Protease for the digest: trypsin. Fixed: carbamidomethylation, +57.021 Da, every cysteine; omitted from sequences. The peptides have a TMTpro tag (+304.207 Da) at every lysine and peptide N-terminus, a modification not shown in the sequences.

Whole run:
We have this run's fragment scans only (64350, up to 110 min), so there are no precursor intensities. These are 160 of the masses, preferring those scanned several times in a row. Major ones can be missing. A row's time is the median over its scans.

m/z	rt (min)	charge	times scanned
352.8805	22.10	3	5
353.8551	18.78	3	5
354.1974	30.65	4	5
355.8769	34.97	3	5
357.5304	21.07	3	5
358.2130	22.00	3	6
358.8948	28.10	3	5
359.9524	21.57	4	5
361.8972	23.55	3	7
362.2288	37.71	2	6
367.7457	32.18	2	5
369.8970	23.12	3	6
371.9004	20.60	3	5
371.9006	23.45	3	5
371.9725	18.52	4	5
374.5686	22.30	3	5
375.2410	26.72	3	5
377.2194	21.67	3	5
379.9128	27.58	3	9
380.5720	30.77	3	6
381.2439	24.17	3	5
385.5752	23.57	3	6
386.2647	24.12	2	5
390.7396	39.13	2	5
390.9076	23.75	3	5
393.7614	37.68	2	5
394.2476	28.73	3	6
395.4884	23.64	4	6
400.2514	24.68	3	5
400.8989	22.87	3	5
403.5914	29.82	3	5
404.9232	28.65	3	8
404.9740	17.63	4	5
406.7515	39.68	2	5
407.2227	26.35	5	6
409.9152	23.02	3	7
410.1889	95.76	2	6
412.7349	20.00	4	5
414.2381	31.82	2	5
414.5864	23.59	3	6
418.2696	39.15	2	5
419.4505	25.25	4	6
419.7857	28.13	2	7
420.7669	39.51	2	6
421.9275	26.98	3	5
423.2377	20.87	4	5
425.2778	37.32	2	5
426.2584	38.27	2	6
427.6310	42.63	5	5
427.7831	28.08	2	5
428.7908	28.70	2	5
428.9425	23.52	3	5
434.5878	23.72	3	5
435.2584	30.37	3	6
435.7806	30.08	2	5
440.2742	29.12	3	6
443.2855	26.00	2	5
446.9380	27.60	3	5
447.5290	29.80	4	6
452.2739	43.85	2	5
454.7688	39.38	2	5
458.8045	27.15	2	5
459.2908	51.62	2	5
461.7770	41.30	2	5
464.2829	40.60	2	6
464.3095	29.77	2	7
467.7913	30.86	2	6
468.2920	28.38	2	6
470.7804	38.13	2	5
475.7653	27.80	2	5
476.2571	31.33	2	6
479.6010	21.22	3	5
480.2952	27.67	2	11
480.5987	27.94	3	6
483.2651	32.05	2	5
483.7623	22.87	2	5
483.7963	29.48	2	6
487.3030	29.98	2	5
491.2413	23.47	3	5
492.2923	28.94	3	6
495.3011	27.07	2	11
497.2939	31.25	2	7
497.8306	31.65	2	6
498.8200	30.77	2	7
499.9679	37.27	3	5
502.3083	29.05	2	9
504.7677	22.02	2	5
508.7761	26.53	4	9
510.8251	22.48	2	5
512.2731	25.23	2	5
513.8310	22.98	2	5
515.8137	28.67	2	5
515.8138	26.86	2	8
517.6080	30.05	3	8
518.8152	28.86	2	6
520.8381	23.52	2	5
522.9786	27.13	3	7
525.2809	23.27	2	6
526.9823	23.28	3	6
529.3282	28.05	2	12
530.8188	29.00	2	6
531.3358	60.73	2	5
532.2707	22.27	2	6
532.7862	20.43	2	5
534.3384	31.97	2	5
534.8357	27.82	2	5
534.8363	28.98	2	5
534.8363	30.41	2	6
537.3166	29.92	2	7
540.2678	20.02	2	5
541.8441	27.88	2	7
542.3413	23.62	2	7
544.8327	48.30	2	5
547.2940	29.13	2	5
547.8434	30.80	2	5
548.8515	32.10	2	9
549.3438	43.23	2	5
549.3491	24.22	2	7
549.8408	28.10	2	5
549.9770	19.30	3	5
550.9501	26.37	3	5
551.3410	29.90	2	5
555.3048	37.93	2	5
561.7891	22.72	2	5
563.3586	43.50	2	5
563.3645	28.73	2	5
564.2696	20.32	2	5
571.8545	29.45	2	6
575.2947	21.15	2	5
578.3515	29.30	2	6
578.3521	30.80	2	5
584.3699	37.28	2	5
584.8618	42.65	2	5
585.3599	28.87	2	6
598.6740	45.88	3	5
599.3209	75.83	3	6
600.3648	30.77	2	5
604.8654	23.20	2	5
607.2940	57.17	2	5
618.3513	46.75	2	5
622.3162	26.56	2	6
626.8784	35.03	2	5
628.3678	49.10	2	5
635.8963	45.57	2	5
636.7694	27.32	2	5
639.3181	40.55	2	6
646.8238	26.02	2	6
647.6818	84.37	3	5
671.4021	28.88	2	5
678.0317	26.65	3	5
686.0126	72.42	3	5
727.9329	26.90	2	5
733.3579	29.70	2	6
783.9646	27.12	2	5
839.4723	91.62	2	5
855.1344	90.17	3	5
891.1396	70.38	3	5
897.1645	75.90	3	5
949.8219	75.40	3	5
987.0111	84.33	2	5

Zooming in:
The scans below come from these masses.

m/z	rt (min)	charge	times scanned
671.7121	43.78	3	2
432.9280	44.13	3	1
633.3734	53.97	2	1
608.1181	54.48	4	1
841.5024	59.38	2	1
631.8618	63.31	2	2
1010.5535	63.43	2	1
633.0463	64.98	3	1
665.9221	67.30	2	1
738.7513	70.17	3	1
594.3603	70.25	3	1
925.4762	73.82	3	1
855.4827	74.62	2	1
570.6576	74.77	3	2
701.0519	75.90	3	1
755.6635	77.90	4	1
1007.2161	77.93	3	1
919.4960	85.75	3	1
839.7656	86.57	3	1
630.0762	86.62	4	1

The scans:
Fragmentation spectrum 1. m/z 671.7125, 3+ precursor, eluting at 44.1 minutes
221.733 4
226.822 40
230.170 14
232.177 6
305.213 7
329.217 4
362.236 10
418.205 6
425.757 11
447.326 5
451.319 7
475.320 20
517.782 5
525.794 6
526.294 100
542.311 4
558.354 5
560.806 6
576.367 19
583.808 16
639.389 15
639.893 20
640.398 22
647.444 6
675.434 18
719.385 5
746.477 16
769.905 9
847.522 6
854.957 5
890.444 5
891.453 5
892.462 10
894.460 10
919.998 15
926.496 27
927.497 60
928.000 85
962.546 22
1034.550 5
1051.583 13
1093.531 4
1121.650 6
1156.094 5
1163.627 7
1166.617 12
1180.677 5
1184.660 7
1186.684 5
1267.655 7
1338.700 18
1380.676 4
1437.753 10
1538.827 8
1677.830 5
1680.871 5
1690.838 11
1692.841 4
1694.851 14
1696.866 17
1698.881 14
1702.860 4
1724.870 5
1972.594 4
ID: GITVATN(+0.98)SNKNER - confident, 99%
Assignments:
418.205: y3 +NER
425.757: y4²⁺ +K
1051.583: y6 +SN
526.294: y6²⁺
1166.617: y7 +N(+0.98)
583.808: y7²⁺
1267.655: y8 +T
1338.700: y9 +A
1437.753: y10 +V
719.385: y10²⁺
1538.827: y11 +T
769.905: y11²⁺
362.236: b1 +G
475.320: b2 +I
576.367: b3 +T
675.434: b4 +V
746.477: b5 +A
847.522: b6 +T
962.546: b7 +N(+0.98)
1163.627: b9 +SN
919.998: b12²⁺ +KNE
1034.550: y6-NH3
517.782: y6-NH3²⁺
558.354: b3-H2O
447.326: a2
647.444: a4
305.213: whole tag

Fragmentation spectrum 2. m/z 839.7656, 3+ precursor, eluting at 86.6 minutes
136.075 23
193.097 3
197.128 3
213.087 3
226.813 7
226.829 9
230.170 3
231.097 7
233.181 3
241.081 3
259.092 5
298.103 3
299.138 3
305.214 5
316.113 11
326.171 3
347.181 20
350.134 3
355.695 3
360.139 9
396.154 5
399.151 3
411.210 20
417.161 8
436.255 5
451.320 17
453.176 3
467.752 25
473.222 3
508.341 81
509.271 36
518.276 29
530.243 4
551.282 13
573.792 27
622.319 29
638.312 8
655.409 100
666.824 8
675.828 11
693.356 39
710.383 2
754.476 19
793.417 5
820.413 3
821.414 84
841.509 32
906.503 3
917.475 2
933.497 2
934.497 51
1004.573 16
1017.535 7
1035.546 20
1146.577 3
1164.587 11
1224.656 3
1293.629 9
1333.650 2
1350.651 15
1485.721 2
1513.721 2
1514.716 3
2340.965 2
ID: MDAAQLTEEGYYSVFGK - confident, 99%
Assignments:
451.320: y1 +K
508.341: y2 +G
655.409: y3 +F
754.476: y4 +V
841.509: y5 +S
1004.573: y6 +Y
1224.656: y8 +GY
436.255: b1 +M
551.282: b2 +D
622.319: b3 +A
693.356: b4 +A
821.414: b5 +Q
934.497: b6 +L
1035.546: b7 +T
1164.587: b8 +E
1293.629: b9 +E
1350.651: b10 +G
1513.721: b11 +Y
917.475: b6-NH3
1017.535: b7-H2O
1146.577: b8-H2O
793.417: a5
906.503: a6
1485.721: a11
213.087: internal TE-H2O
231.097: internal TE
241.081: internal EE-H2O
259.092: internal EE
298.103: internal EEG-H2O
316.113: internal EEG
350.134: internal EGY
360.139: internal TEE
417.161: internal TEEG
473.222: internal LTEE
136.075: imm. Y
305.214: whole tag
1514.716: b11 M+1

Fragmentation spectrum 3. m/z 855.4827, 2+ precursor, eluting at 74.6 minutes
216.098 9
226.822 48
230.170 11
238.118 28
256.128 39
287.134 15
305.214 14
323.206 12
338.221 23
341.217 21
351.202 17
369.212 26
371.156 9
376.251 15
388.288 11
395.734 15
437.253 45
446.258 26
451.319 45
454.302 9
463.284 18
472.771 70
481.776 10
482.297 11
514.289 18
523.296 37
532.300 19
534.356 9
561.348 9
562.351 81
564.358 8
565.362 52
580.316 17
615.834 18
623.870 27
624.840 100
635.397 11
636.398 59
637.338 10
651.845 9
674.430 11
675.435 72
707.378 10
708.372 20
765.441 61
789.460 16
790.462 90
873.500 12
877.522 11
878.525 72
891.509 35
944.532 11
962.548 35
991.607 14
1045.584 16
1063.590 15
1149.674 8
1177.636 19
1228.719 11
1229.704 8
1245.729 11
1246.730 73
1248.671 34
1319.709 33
ID: DTVSYLEFK - tentative, 55%
Assignments:
451.319: y1 +K
707.378: b4
305.214: whole tag
Probable second peptide in the scan: ASVIDTATNAAPGTILEANK, 3+, precursor 855.82. Ions: b2 463.284, b3 562.351, y2 565.362, y3 636.398, b4 675.435, y4 765.441, b5 790.462, y5 878.525, b6 891.509, b7 962.548, y6 991.607, b8 1063.590, y8 1149.674, b9 1177.636, y9 1246.730, b10 1248.671, b11 1319.709

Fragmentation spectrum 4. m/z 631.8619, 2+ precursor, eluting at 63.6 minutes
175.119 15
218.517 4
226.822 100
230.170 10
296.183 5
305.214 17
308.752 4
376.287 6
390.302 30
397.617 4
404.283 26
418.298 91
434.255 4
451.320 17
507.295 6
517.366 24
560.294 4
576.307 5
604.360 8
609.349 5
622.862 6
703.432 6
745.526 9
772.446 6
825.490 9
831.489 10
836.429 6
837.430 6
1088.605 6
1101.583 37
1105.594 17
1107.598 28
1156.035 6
ID: GELVQWAR - leaning, 75%
Assignments:
175.119: y1 +R
560.294: y4 +QWA
772.446: y6 +LV
604.360: b3 +GEL
703.432: b4 +V
831.489: b5 +Q
1088.605: b7 +WA
622.862: prec-H2O²⁺
305.214: whole tag

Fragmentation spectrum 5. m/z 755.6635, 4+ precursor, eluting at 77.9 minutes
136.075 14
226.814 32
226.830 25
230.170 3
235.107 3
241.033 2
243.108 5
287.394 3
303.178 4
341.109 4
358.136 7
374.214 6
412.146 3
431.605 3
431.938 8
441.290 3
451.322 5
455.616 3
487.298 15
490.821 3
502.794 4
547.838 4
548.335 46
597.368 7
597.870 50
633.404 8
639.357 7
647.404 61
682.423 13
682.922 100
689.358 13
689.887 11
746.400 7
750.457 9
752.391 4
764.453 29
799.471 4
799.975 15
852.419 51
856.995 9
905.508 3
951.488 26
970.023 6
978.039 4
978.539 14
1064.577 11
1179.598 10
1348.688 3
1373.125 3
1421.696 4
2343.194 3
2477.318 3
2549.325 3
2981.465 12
ID: SKGVDVVAYANQDLVYSDLAAGR - confident, 99%
Assignments:
303.178: y3 +AGR
374.214: y4 +A
487.298: y5 +L
689.358: y7 +SD
852.419: y8 +Y
951.488: y9 +V
1064.577: y10 +L
1179.598: y11 +D
1421.696: y13 +NQ
441.290: b3²⁺ +SKG
490.821: b4²⁺ +V
548.335: b5²⁺ +D
597.870: b6²⁺ +V
647.404: b7²⁺ +V
682.922: b8²⁺ +A
764.453: b9²⁺ +Y
799.975: b10²⁺ +A
856.995: b11²⁺ +N
978.539: b13²⁺ +QD
970.023: b13-NH3²⁺
235.107: internal AY
243.108: internal NQ
358.136: internal NQD
136.075: imm. Y

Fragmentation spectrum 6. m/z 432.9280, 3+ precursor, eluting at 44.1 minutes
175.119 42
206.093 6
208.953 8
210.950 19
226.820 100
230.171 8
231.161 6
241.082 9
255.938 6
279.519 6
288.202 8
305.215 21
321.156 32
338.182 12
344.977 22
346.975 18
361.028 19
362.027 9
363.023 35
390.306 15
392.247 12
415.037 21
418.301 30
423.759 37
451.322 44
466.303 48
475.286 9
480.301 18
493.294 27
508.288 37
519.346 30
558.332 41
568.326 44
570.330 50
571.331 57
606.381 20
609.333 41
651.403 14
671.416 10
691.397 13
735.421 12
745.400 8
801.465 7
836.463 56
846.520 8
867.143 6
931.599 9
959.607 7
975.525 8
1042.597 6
ID: RGGLTGIYR - confident, 99%
Assignments:
175.119: y1 +R
338.182: y2 +Y
508.288: y4 +GI
609.333: y5 +T
836.463: y8 +GGL
231.161: b1²⁺ +R
423.759: b6²⁺
480.301: b7²⁺ +I
321.156: y2-NH3
558.332: b3-NH3
671.416: b4-NH3
305.215: whole tag

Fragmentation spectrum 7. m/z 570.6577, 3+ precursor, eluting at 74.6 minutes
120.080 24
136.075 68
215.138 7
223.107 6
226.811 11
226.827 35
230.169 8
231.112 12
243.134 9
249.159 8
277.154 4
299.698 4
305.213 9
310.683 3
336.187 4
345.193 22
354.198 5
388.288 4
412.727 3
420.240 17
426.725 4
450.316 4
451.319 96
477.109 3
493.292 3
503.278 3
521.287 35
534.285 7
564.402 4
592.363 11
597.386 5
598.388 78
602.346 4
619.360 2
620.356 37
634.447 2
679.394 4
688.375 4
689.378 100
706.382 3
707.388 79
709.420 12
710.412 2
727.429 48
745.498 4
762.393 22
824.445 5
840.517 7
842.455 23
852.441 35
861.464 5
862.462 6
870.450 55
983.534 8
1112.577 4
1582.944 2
ID: DTVSYLEFK - confident, 99%
Assignments:
451.319: y1 +K
598.388: y2 +F
299.698: y2²⁺
727.429: y3 +E
840.517: y4 +L
420.240: b1 +D
521.287: b2 +T
620.356: b3 +V
707.388: b4 +S
870.450: b5 +Y
983.534: b6 +L
1112.577: b7 +E
709.420: y3-H2O
503.278: b2-H2O
602.346: b3-H2O
689.378: b4-H2O
852.441: b5-H2O
493.292: a2
592.363: a3
679.394: a4
842.455: a5
215.138: internal LE-CO
243.134: internal LE
249.159: internal YL-CO
277.154: internal YL
120.080: imm. F
136.075: imm. Y
305.213: whole tag

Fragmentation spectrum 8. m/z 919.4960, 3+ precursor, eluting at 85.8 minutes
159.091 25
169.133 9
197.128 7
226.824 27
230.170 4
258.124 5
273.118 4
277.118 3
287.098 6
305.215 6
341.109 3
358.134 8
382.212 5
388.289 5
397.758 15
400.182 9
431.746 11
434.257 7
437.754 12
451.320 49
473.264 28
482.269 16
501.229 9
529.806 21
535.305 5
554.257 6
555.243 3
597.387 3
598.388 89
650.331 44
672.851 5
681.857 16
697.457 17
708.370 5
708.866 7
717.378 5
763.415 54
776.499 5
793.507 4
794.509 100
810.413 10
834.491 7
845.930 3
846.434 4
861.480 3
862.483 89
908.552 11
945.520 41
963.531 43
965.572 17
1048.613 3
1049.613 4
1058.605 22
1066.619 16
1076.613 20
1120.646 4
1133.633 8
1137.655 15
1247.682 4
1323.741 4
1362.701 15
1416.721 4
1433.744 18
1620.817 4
ID: ETDLVTIGNDAWATGNPVFK - confident, 99%
Assignments:
451.320: y1 +K
598.388: y2 +F
697.457: y3 +V
794.509: y4 +P
397.758: y4²⁺
908.552: y5 +N
965.572: y6 +G
1066.619: y7 +T
1137.655: y8 +A
1323.741: y9 +W
434.257: b1 +E
535.305: b2 +T
650.331: b3 +D
763.415: b4 +L
862.483: b5 +V
963.531: b6 +T
1076.613: b7 +I
1133.633: b8 +G
1247.682: b9 +N
1362.701: b10 +D
1433.744: b11 +A
776.499: y4-H2O
1048.613: y7-H2O
945.520: b6-H2O
1058.605: b7-H2O
1416.721: b11-NH3
834.491: a5
169.133: internal PV-CO
197.128: internal PV
258.124: internal AW
273.118: internal TGN
287.098: internal GND
358.134: internal GNDA
400.182: internal IGND
159.091: imm. W
305.215: whole tag
1049.613: y7-H2O M+1

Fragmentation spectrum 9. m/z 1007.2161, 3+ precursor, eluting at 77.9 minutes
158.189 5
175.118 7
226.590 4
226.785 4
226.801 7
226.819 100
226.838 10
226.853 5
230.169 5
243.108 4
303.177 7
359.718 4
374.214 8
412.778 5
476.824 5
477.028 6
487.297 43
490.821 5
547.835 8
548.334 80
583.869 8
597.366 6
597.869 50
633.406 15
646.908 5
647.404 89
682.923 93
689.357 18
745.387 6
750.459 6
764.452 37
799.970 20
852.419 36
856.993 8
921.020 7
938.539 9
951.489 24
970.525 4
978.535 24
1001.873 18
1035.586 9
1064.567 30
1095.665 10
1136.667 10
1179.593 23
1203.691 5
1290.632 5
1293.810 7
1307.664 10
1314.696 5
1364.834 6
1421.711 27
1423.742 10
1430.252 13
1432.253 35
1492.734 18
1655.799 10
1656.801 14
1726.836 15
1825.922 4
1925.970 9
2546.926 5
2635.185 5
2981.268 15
The same neutral mass as scan 5, at another charge and at about the same time. Recurring here: that scan's y4, y5, y7, y8, y9, y10, y11 and y13.
ID: SKGVDVVAYANQDLVYSDLAAGR - confident, 99%
Assignments:
175.118: y1 +R
303.177: y3 +AG
374.214: y4 +A
487.297: y5 +L
689.357: y7 +SD
852.419: y8 +Y
951.489: y9 +V
1064.567: y10 +L
1179.593: y11 +D
1307.664: y12 +Q
1421.711: y13 +N
1492.734: y14 +A
1655.799: y15 +Y
1726.836: y16 +A
1825.922: y17 +V
1314.696: y22²⁺
412.778: b2²⁺ +SK
490.821: b4²⁺ +GV
1095.665: b5 +D
548.334: b5²⁺
597.869: b6²⁺ +V
1293.810: b7 +V
647.404: b7²⁺
1364.834: b8 +A
682.923: b8²⁺
764.452: b9²⁺ +Y
799.970: b10²⁺ +A
856.993: b11²⁺ +N
921.020: b12²⁺ +Q
978.535: b13²⁺ +D
1290.632: y12-NH3
243.108: internal NQ
1656.801: y15 M+1

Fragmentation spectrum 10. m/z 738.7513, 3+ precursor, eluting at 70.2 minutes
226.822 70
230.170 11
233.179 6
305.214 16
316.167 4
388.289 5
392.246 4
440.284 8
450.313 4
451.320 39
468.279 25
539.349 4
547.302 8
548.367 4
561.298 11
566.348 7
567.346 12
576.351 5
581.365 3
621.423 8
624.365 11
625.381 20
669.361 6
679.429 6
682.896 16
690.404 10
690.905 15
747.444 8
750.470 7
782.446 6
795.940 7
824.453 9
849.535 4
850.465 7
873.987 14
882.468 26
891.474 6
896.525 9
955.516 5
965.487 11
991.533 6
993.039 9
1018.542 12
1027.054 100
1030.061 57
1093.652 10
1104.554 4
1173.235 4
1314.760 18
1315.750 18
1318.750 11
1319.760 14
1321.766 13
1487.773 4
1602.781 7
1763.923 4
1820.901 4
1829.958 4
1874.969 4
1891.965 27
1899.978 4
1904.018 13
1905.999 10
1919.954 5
ID: YVGPEDRPFVALDK - confident, 99%
Assignments:
451.320: y1 +K
566.348: y2 +D
679.429: y3 +L
750.470: y4 +A
849.535: y5 +V
1093.652: y7 +PF
625.381: y8²⁺ +R
682.896: y9²⁺ +D
795.940: y11²⁺ +PE
824.453: y12²⁺ +G
873.987: y13²⁺ +V
468.279: b1 +Y
567.346: b2 +V
624.365: b3 +G
850.465: b5 +PE
965.487: b6 +D
561.298: b7²⁺ +R
1763.923: b13
882.468: b13²⁺
1104.554: b7-NH3
440.284: a1
539.349: a2
305.214: whole tag

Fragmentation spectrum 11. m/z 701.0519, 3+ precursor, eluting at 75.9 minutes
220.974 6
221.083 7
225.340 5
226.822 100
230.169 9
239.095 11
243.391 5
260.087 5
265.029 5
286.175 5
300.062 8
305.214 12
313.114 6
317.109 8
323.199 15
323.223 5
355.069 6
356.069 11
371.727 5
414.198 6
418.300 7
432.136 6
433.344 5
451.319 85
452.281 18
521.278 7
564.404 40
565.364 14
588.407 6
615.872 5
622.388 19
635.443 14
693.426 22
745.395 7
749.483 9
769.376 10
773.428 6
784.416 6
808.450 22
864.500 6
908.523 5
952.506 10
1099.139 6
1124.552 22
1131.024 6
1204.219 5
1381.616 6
ID: no reliable match

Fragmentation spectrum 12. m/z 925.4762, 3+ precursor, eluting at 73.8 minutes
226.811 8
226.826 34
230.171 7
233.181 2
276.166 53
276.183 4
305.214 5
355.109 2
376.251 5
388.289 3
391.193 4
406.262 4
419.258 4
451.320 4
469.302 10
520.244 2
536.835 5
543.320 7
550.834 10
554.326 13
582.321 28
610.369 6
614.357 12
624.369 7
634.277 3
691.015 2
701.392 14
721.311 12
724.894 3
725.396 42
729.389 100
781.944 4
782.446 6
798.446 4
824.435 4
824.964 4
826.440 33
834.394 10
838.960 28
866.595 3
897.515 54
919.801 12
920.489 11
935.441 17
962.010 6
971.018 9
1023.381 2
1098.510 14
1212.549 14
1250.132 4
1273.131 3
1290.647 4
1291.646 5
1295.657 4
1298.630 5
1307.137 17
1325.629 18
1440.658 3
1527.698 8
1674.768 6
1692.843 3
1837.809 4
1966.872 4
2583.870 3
ID: AKEYFSDLNYTLSNEDTR - confident, 99%
Assignments:
276.166: y2 +TR
391.193: y3 +D
634.277: y5 +NE
721.311: y6 +S
834.394: y7 +L
935.441: y8 +T
1098.510: y9 +Y
1212.549: y10 +N
1325.629: y11 +L
1440.658: y12 +D
1527.698: y13 +S
1674.768: y14 +F
1837.809: y15 +Y
1966.872: y16 +E
376.251: b1 +A
469.302: b3²⁺ +KE
550.834: b4²⁺ +Y
624.369: b5²⁺ +F
725.396: b7²⁺ +SD
781.944: b8²⁺ +L
838.960: b9²⁺ +N
920.489: b10²⁺ +Y
971.018: b11²⁺ +T
1250.132: b16²⁺
962.010: b11-H2O²⁺
1291.646: b17-H2O²⁺
919.801: prec-NH3³⁺
305.214: whole tag
782.446: b8²⁺ M+1

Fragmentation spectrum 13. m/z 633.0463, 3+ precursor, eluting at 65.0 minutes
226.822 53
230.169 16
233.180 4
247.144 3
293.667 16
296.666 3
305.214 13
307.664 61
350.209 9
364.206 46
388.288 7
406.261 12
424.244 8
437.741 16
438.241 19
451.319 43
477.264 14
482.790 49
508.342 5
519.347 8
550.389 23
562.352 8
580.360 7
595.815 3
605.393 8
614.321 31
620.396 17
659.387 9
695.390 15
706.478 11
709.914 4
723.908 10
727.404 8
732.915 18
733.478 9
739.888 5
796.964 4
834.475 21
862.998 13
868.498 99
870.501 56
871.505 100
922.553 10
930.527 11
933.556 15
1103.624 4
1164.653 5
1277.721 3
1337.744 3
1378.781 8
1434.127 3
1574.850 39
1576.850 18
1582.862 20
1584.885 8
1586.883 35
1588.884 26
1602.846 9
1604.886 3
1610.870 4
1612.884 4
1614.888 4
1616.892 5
ID: TITIAELRDEK - confident, 99%
Assignments:
451.319: y1 +K
580.360: y2 +E
695.390: y3 +D
482.790: y5²⁺ +LR
1164.653: y7 +AE
1378.781: y9 +TI
406.261: b1 +T
519.347: b2 +I
620.396: b3 +T
733.478: b4 +I
933.556: b6 +AE
659.387: b9²⁺ +LRD
723.908: b10²⁺ +E
562.352: y2-H2O
305.214: whole tag

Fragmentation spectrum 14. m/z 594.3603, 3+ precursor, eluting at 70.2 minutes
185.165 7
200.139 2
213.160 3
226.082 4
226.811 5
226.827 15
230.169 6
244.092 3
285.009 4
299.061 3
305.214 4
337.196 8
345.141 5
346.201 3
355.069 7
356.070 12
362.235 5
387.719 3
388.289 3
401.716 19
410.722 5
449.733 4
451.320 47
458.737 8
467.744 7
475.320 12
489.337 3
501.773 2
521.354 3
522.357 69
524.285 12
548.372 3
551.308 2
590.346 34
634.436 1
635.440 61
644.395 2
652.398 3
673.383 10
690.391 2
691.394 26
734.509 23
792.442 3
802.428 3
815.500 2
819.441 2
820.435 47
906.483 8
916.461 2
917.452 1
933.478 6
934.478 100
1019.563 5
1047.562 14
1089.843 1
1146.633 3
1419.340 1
ID: GLDTENIVIAK - confident, 99%
Assignments:
451.320: y1 +K
522.357: y2 +A
635.440: y3 +I
734.509: y4 +V
362.235: b1 +G
475.320: b2 +L
590.346: b3 +D
691.394: b4 +T
820.435: b5 +E
934.478: b6 +N
1047.562: b7 +I
1146.633: b8 +V
673.383: b4-H2O
802.428: b5-H2O
916.461: b6-H2O
917.452: b6-NH3
792.442: a5
906.483: a6
1019.563: a7
185.165: internal IV-CO
213.160: internal IV
226.082: internal EN-H2O
244.092: internal EN
345.141: internal TEN
305.214: whole tag

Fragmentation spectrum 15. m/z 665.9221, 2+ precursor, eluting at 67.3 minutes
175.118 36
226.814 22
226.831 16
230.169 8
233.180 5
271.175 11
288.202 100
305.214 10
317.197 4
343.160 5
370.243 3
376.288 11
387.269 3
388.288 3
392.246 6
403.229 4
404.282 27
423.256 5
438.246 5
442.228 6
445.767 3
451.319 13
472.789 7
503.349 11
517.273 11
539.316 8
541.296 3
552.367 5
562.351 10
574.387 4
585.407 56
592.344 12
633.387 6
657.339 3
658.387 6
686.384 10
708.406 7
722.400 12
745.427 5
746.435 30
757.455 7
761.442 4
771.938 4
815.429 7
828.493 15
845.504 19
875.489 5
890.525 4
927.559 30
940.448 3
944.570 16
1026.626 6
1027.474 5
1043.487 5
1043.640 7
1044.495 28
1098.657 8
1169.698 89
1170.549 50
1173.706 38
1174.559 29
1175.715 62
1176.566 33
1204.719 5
ID: VVAGDVVVIR - confident, 99%
Assignments:
175.118: y1 +R
288.202: y2 +I
387.269: y3 +V
585.407: y5 +VV
757.455: y7 +GD
828.493: y8 +A
927.559: y9 +V
404.282: b1 +V
503.349: b2 +V
574.387: b3 +A
746.435: b5 +GD
845.504: b6 +V
944.570: b7 +V
1043.640: b8 +V
271.175: y2-NH3
370.243: y3-NH3
376.288: a1
343.160: internal VAGD
305.214: whole tag
Probable second peptide in the scan: SFFENDLR, 2+, precursor 666.35. Ions: y3 403.229, y4 517.273, b2 539.316, b3 686.384, b4 815.429, y7 940.448, b6 1044.495

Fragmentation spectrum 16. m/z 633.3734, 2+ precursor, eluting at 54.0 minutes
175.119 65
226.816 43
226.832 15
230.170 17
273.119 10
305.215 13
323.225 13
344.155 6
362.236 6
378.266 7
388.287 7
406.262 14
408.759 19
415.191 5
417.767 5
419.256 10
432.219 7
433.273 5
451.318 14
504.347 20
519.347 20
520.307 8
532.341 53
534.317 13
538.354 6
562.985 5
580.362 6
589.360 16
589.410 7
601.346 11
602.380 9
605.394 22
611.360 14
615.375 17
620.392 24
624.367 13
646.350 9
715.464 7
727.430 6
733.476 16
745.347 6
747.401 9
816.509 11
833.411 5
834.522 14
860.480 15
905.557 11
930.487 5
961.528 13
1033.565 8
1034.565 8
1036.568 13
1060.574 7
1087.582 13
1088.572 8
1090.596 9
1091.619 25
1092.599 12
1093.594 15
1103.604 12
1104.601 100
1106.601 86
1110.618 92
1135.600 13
ID: TLTLTAADR - confident, 99%
Assignments:
175.119: y1 +R
432.219: y4 +AAD
646.350: y6 +LT
747.401: y7 +T
860.480: y8 +L
406.262: b1 +T
519.347: b2 +L
620.392: b3 +T
733.476: b4 +L
834.522: b5 +T
905.557: b6 +A
1091.619: b8 +AD
273.119: y2-NH3
344.155: y3-NH3
415.191: y4-NH3
602.380: b3-H2O
715.464: b4-H2O
816.509: b5-H2O
378.266: a1
624.367: prec-H2O²⁺
305.215: whole tag

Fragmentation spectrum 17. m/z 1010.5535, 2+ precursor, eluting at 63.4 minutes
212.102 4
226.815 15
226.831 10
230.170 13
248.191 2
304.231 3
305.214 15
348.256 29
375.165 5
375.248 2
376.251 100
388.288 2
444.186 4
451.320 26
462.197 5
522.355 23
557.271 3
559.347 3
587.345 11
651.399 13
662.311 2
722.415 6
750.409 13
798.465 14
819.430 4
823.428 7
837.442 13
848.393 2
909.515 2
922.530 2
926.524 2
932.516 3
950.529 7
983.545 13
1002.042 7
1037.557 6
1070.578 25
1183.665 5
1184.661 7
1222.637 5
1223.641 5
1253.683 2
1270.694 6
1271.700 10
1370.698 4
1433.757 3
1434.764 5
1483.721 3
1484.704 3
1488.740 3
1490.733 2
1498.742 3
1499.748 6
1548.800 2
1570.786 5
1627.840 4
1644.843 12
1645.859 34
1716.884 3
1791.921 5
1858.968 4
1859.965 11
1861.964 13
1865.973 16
ID: APNYSISGQFEAK - confident, 99%
Assignments:
451.320: y1 +K
522.355: y2 +A
651.399: y3 +E
798.465: y4 +F
926.524: y5 +Q
983.545: y6 +G
1070.578: y7 +S
1183.665: y8 +I
1270.694: y9 +S
1433.757: y10 +Y
1644.843: y12 +PN
376.251: b1 +A
587.345: b3 +PN
750.409: b4 +Y
837.442: b5 +S
950.529: b6 +I
1037.557: b7 +S
1222.637: b9 +GQ
1498.742: b11 +FE
1627.840: y12-NH3
819.430: b5-H2O
932.516: b6-H2O
348.256: a1
559.347: a3
722.415: a4
922.530: a6
1002.042: prec-NH3²⁺
212.102: internal PN
375.165: internal PNY
462.197: internal PNYS
662.311: internal PNYSIS
305.214: whole tag
1184.661: y8 M+1
1223.641: b9 M+1

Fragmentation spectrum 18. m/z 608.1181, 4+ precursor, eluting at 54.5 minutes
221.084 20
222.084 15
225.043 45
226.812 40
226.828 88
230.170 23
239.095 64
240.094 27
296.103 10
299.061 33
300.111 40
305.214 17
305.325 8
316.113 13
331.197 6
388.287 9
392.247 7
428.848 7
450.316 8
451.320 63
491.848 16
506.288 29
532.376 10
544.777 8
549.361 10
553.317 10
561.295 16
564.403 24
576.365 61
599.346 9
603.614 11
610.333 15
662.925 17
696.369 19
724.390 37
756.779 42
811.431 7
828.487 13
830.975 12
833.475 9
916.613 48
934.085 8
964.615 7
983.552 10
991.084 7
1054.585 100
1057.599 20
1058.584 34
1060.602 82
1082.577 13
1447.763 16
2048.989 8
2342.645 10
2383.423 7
ID: RAELTTEGGLDVKK - confident, 99%
Assignments:
451.320: y1 +K
491.848: y3²⁺ +VK
549.361: y4²⁺ +D
662.925: y7²⁺ +GGL
828.487: y10²⁺ +TTE
331.197: b3²⁺ +RAE
553.317: b7²⁺
610.333: b9²⁺ +GG
1447.763: b11 +LD
724.390: b11²⁺
603.614: prec-H2O⁴⁺
305.214: whole tag

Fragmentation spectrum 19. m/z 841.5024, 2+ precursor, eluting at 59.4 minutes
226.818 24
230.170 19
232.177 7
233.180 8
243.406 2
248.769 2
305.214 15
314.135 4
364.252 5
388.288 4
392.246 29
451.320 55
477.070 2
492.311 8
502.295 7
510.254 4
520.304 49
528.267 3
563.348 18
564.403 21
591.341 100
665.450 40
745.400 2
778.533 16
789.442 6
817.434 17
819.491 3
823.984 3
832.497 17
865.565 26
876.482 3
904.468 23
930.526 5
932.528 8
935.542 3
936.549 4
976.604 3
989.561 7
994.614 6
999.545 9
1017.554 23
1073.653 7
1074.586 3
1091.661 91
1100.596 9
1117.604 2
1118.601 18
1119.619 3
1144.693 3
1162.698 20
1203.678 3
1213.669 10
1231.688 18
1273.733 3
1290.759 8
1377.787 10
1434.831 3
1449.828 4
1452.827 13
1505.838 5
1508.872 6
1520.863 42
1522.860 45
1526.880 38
ID: SQAPESLTLK - confident, 99%
Assignments:
451.320: y1 +K
564.403: y2 +L
665.450: y3 +T
778.533: y4 +L
865.565: y5 +S
994.614: y6 +E
1091.661: y7 +P
1162.698: y8 +A
1290.759: y9 +Q
392.246: b1 +S
520.304: b2 +Q
591.341: b3 +A
817.434: b5 +PE
904.468: b6 +S
1017.554: b7 +L
1118.601: b8 +T
1231.688: b9 +L
976.604: y6-H2O
1073.653: y7-H2O
1144.693: y8-H2O
1273.733: y9-NH3
502.295: b2-H2O
999.545: b7-H2O
1100.596: b8-H2O
1213.669: b9-H2O
364.252: a1
492.311: a2
563.348: a3
789.442: a5
989.561: a7
832.497: prec-H2O²⁺
314.135: internal PES
528.267: internal PESLT
305.214: whole tag

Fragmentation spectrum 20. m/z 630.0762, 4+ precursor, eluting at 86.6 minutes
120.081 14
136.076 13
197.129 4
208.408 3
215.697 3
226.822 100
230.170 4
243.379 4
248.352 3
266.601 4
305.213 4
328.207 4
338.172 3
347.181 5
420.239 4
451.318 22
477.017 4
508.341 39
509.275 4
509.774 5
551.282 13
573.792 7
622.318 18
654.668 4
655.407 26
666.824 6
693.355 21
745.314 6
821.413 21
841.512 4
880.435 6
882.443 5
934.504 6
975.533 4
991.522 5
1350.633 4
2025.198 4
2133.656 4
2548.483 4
Same neutral mass as scan 2, in a different charge state and at about the same time. Shared peaks include that scan's b3, b4, b5, b6, y1, y2, y3 and y5.
ID: MDAAQLTEEGYYSVFGK - confident, 99%
Assignments:
451.318: y1 +K
508.341: y2 +G
655.407: y3 +F
328.207: y3²⁺
841.512: y5 +SV
551.282: b2 +MD
622.318: b3 +A
693.355: b4 +A
821.413: b5 +Q
934.504: b6 +L
120.081: imm. F
136.076: imm. Y
305.213: whole tag

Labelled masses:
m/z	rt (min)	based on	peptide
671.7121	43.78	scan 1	GITVATN(+0.98)SNKNER
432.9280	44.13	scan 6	RGGLTGIYR
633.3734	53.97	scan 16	TLTLTAADR
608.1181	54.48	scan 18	RAELTTEGGLDVKK
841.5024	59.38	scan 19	SQAPESLTLK
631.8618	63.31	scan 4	GELVQWAR (uncertain)
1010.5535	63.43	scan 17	APNYSISGQFEAK
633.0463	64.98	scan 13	TITIAELRDEK
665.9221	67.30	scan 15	VVAGDVVVIR
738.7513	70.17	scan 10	YVGPEDRPFVALDK
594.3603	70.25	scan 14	GLDTENIVIAK
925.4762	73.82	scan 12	AKEYFSDLNYTLSNEDTR
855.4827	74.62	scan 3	DTVSYLEFK (uncertain)
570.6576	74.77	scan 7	DTVSYLEFK
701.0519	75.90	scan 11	unknown
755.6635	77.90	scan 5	SKGVDVVAYANQDLVYSDLAAGR
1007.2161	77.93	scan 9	SKGVDVVAYANQDLVYSDLAAGR
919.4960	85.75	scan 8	ETDLVTIGNDAWATGNPVFK
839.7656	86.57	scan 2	MDAAQLTEEGYYSVFGK
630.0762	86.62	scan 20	MDAAQLTEEGYYSVFGK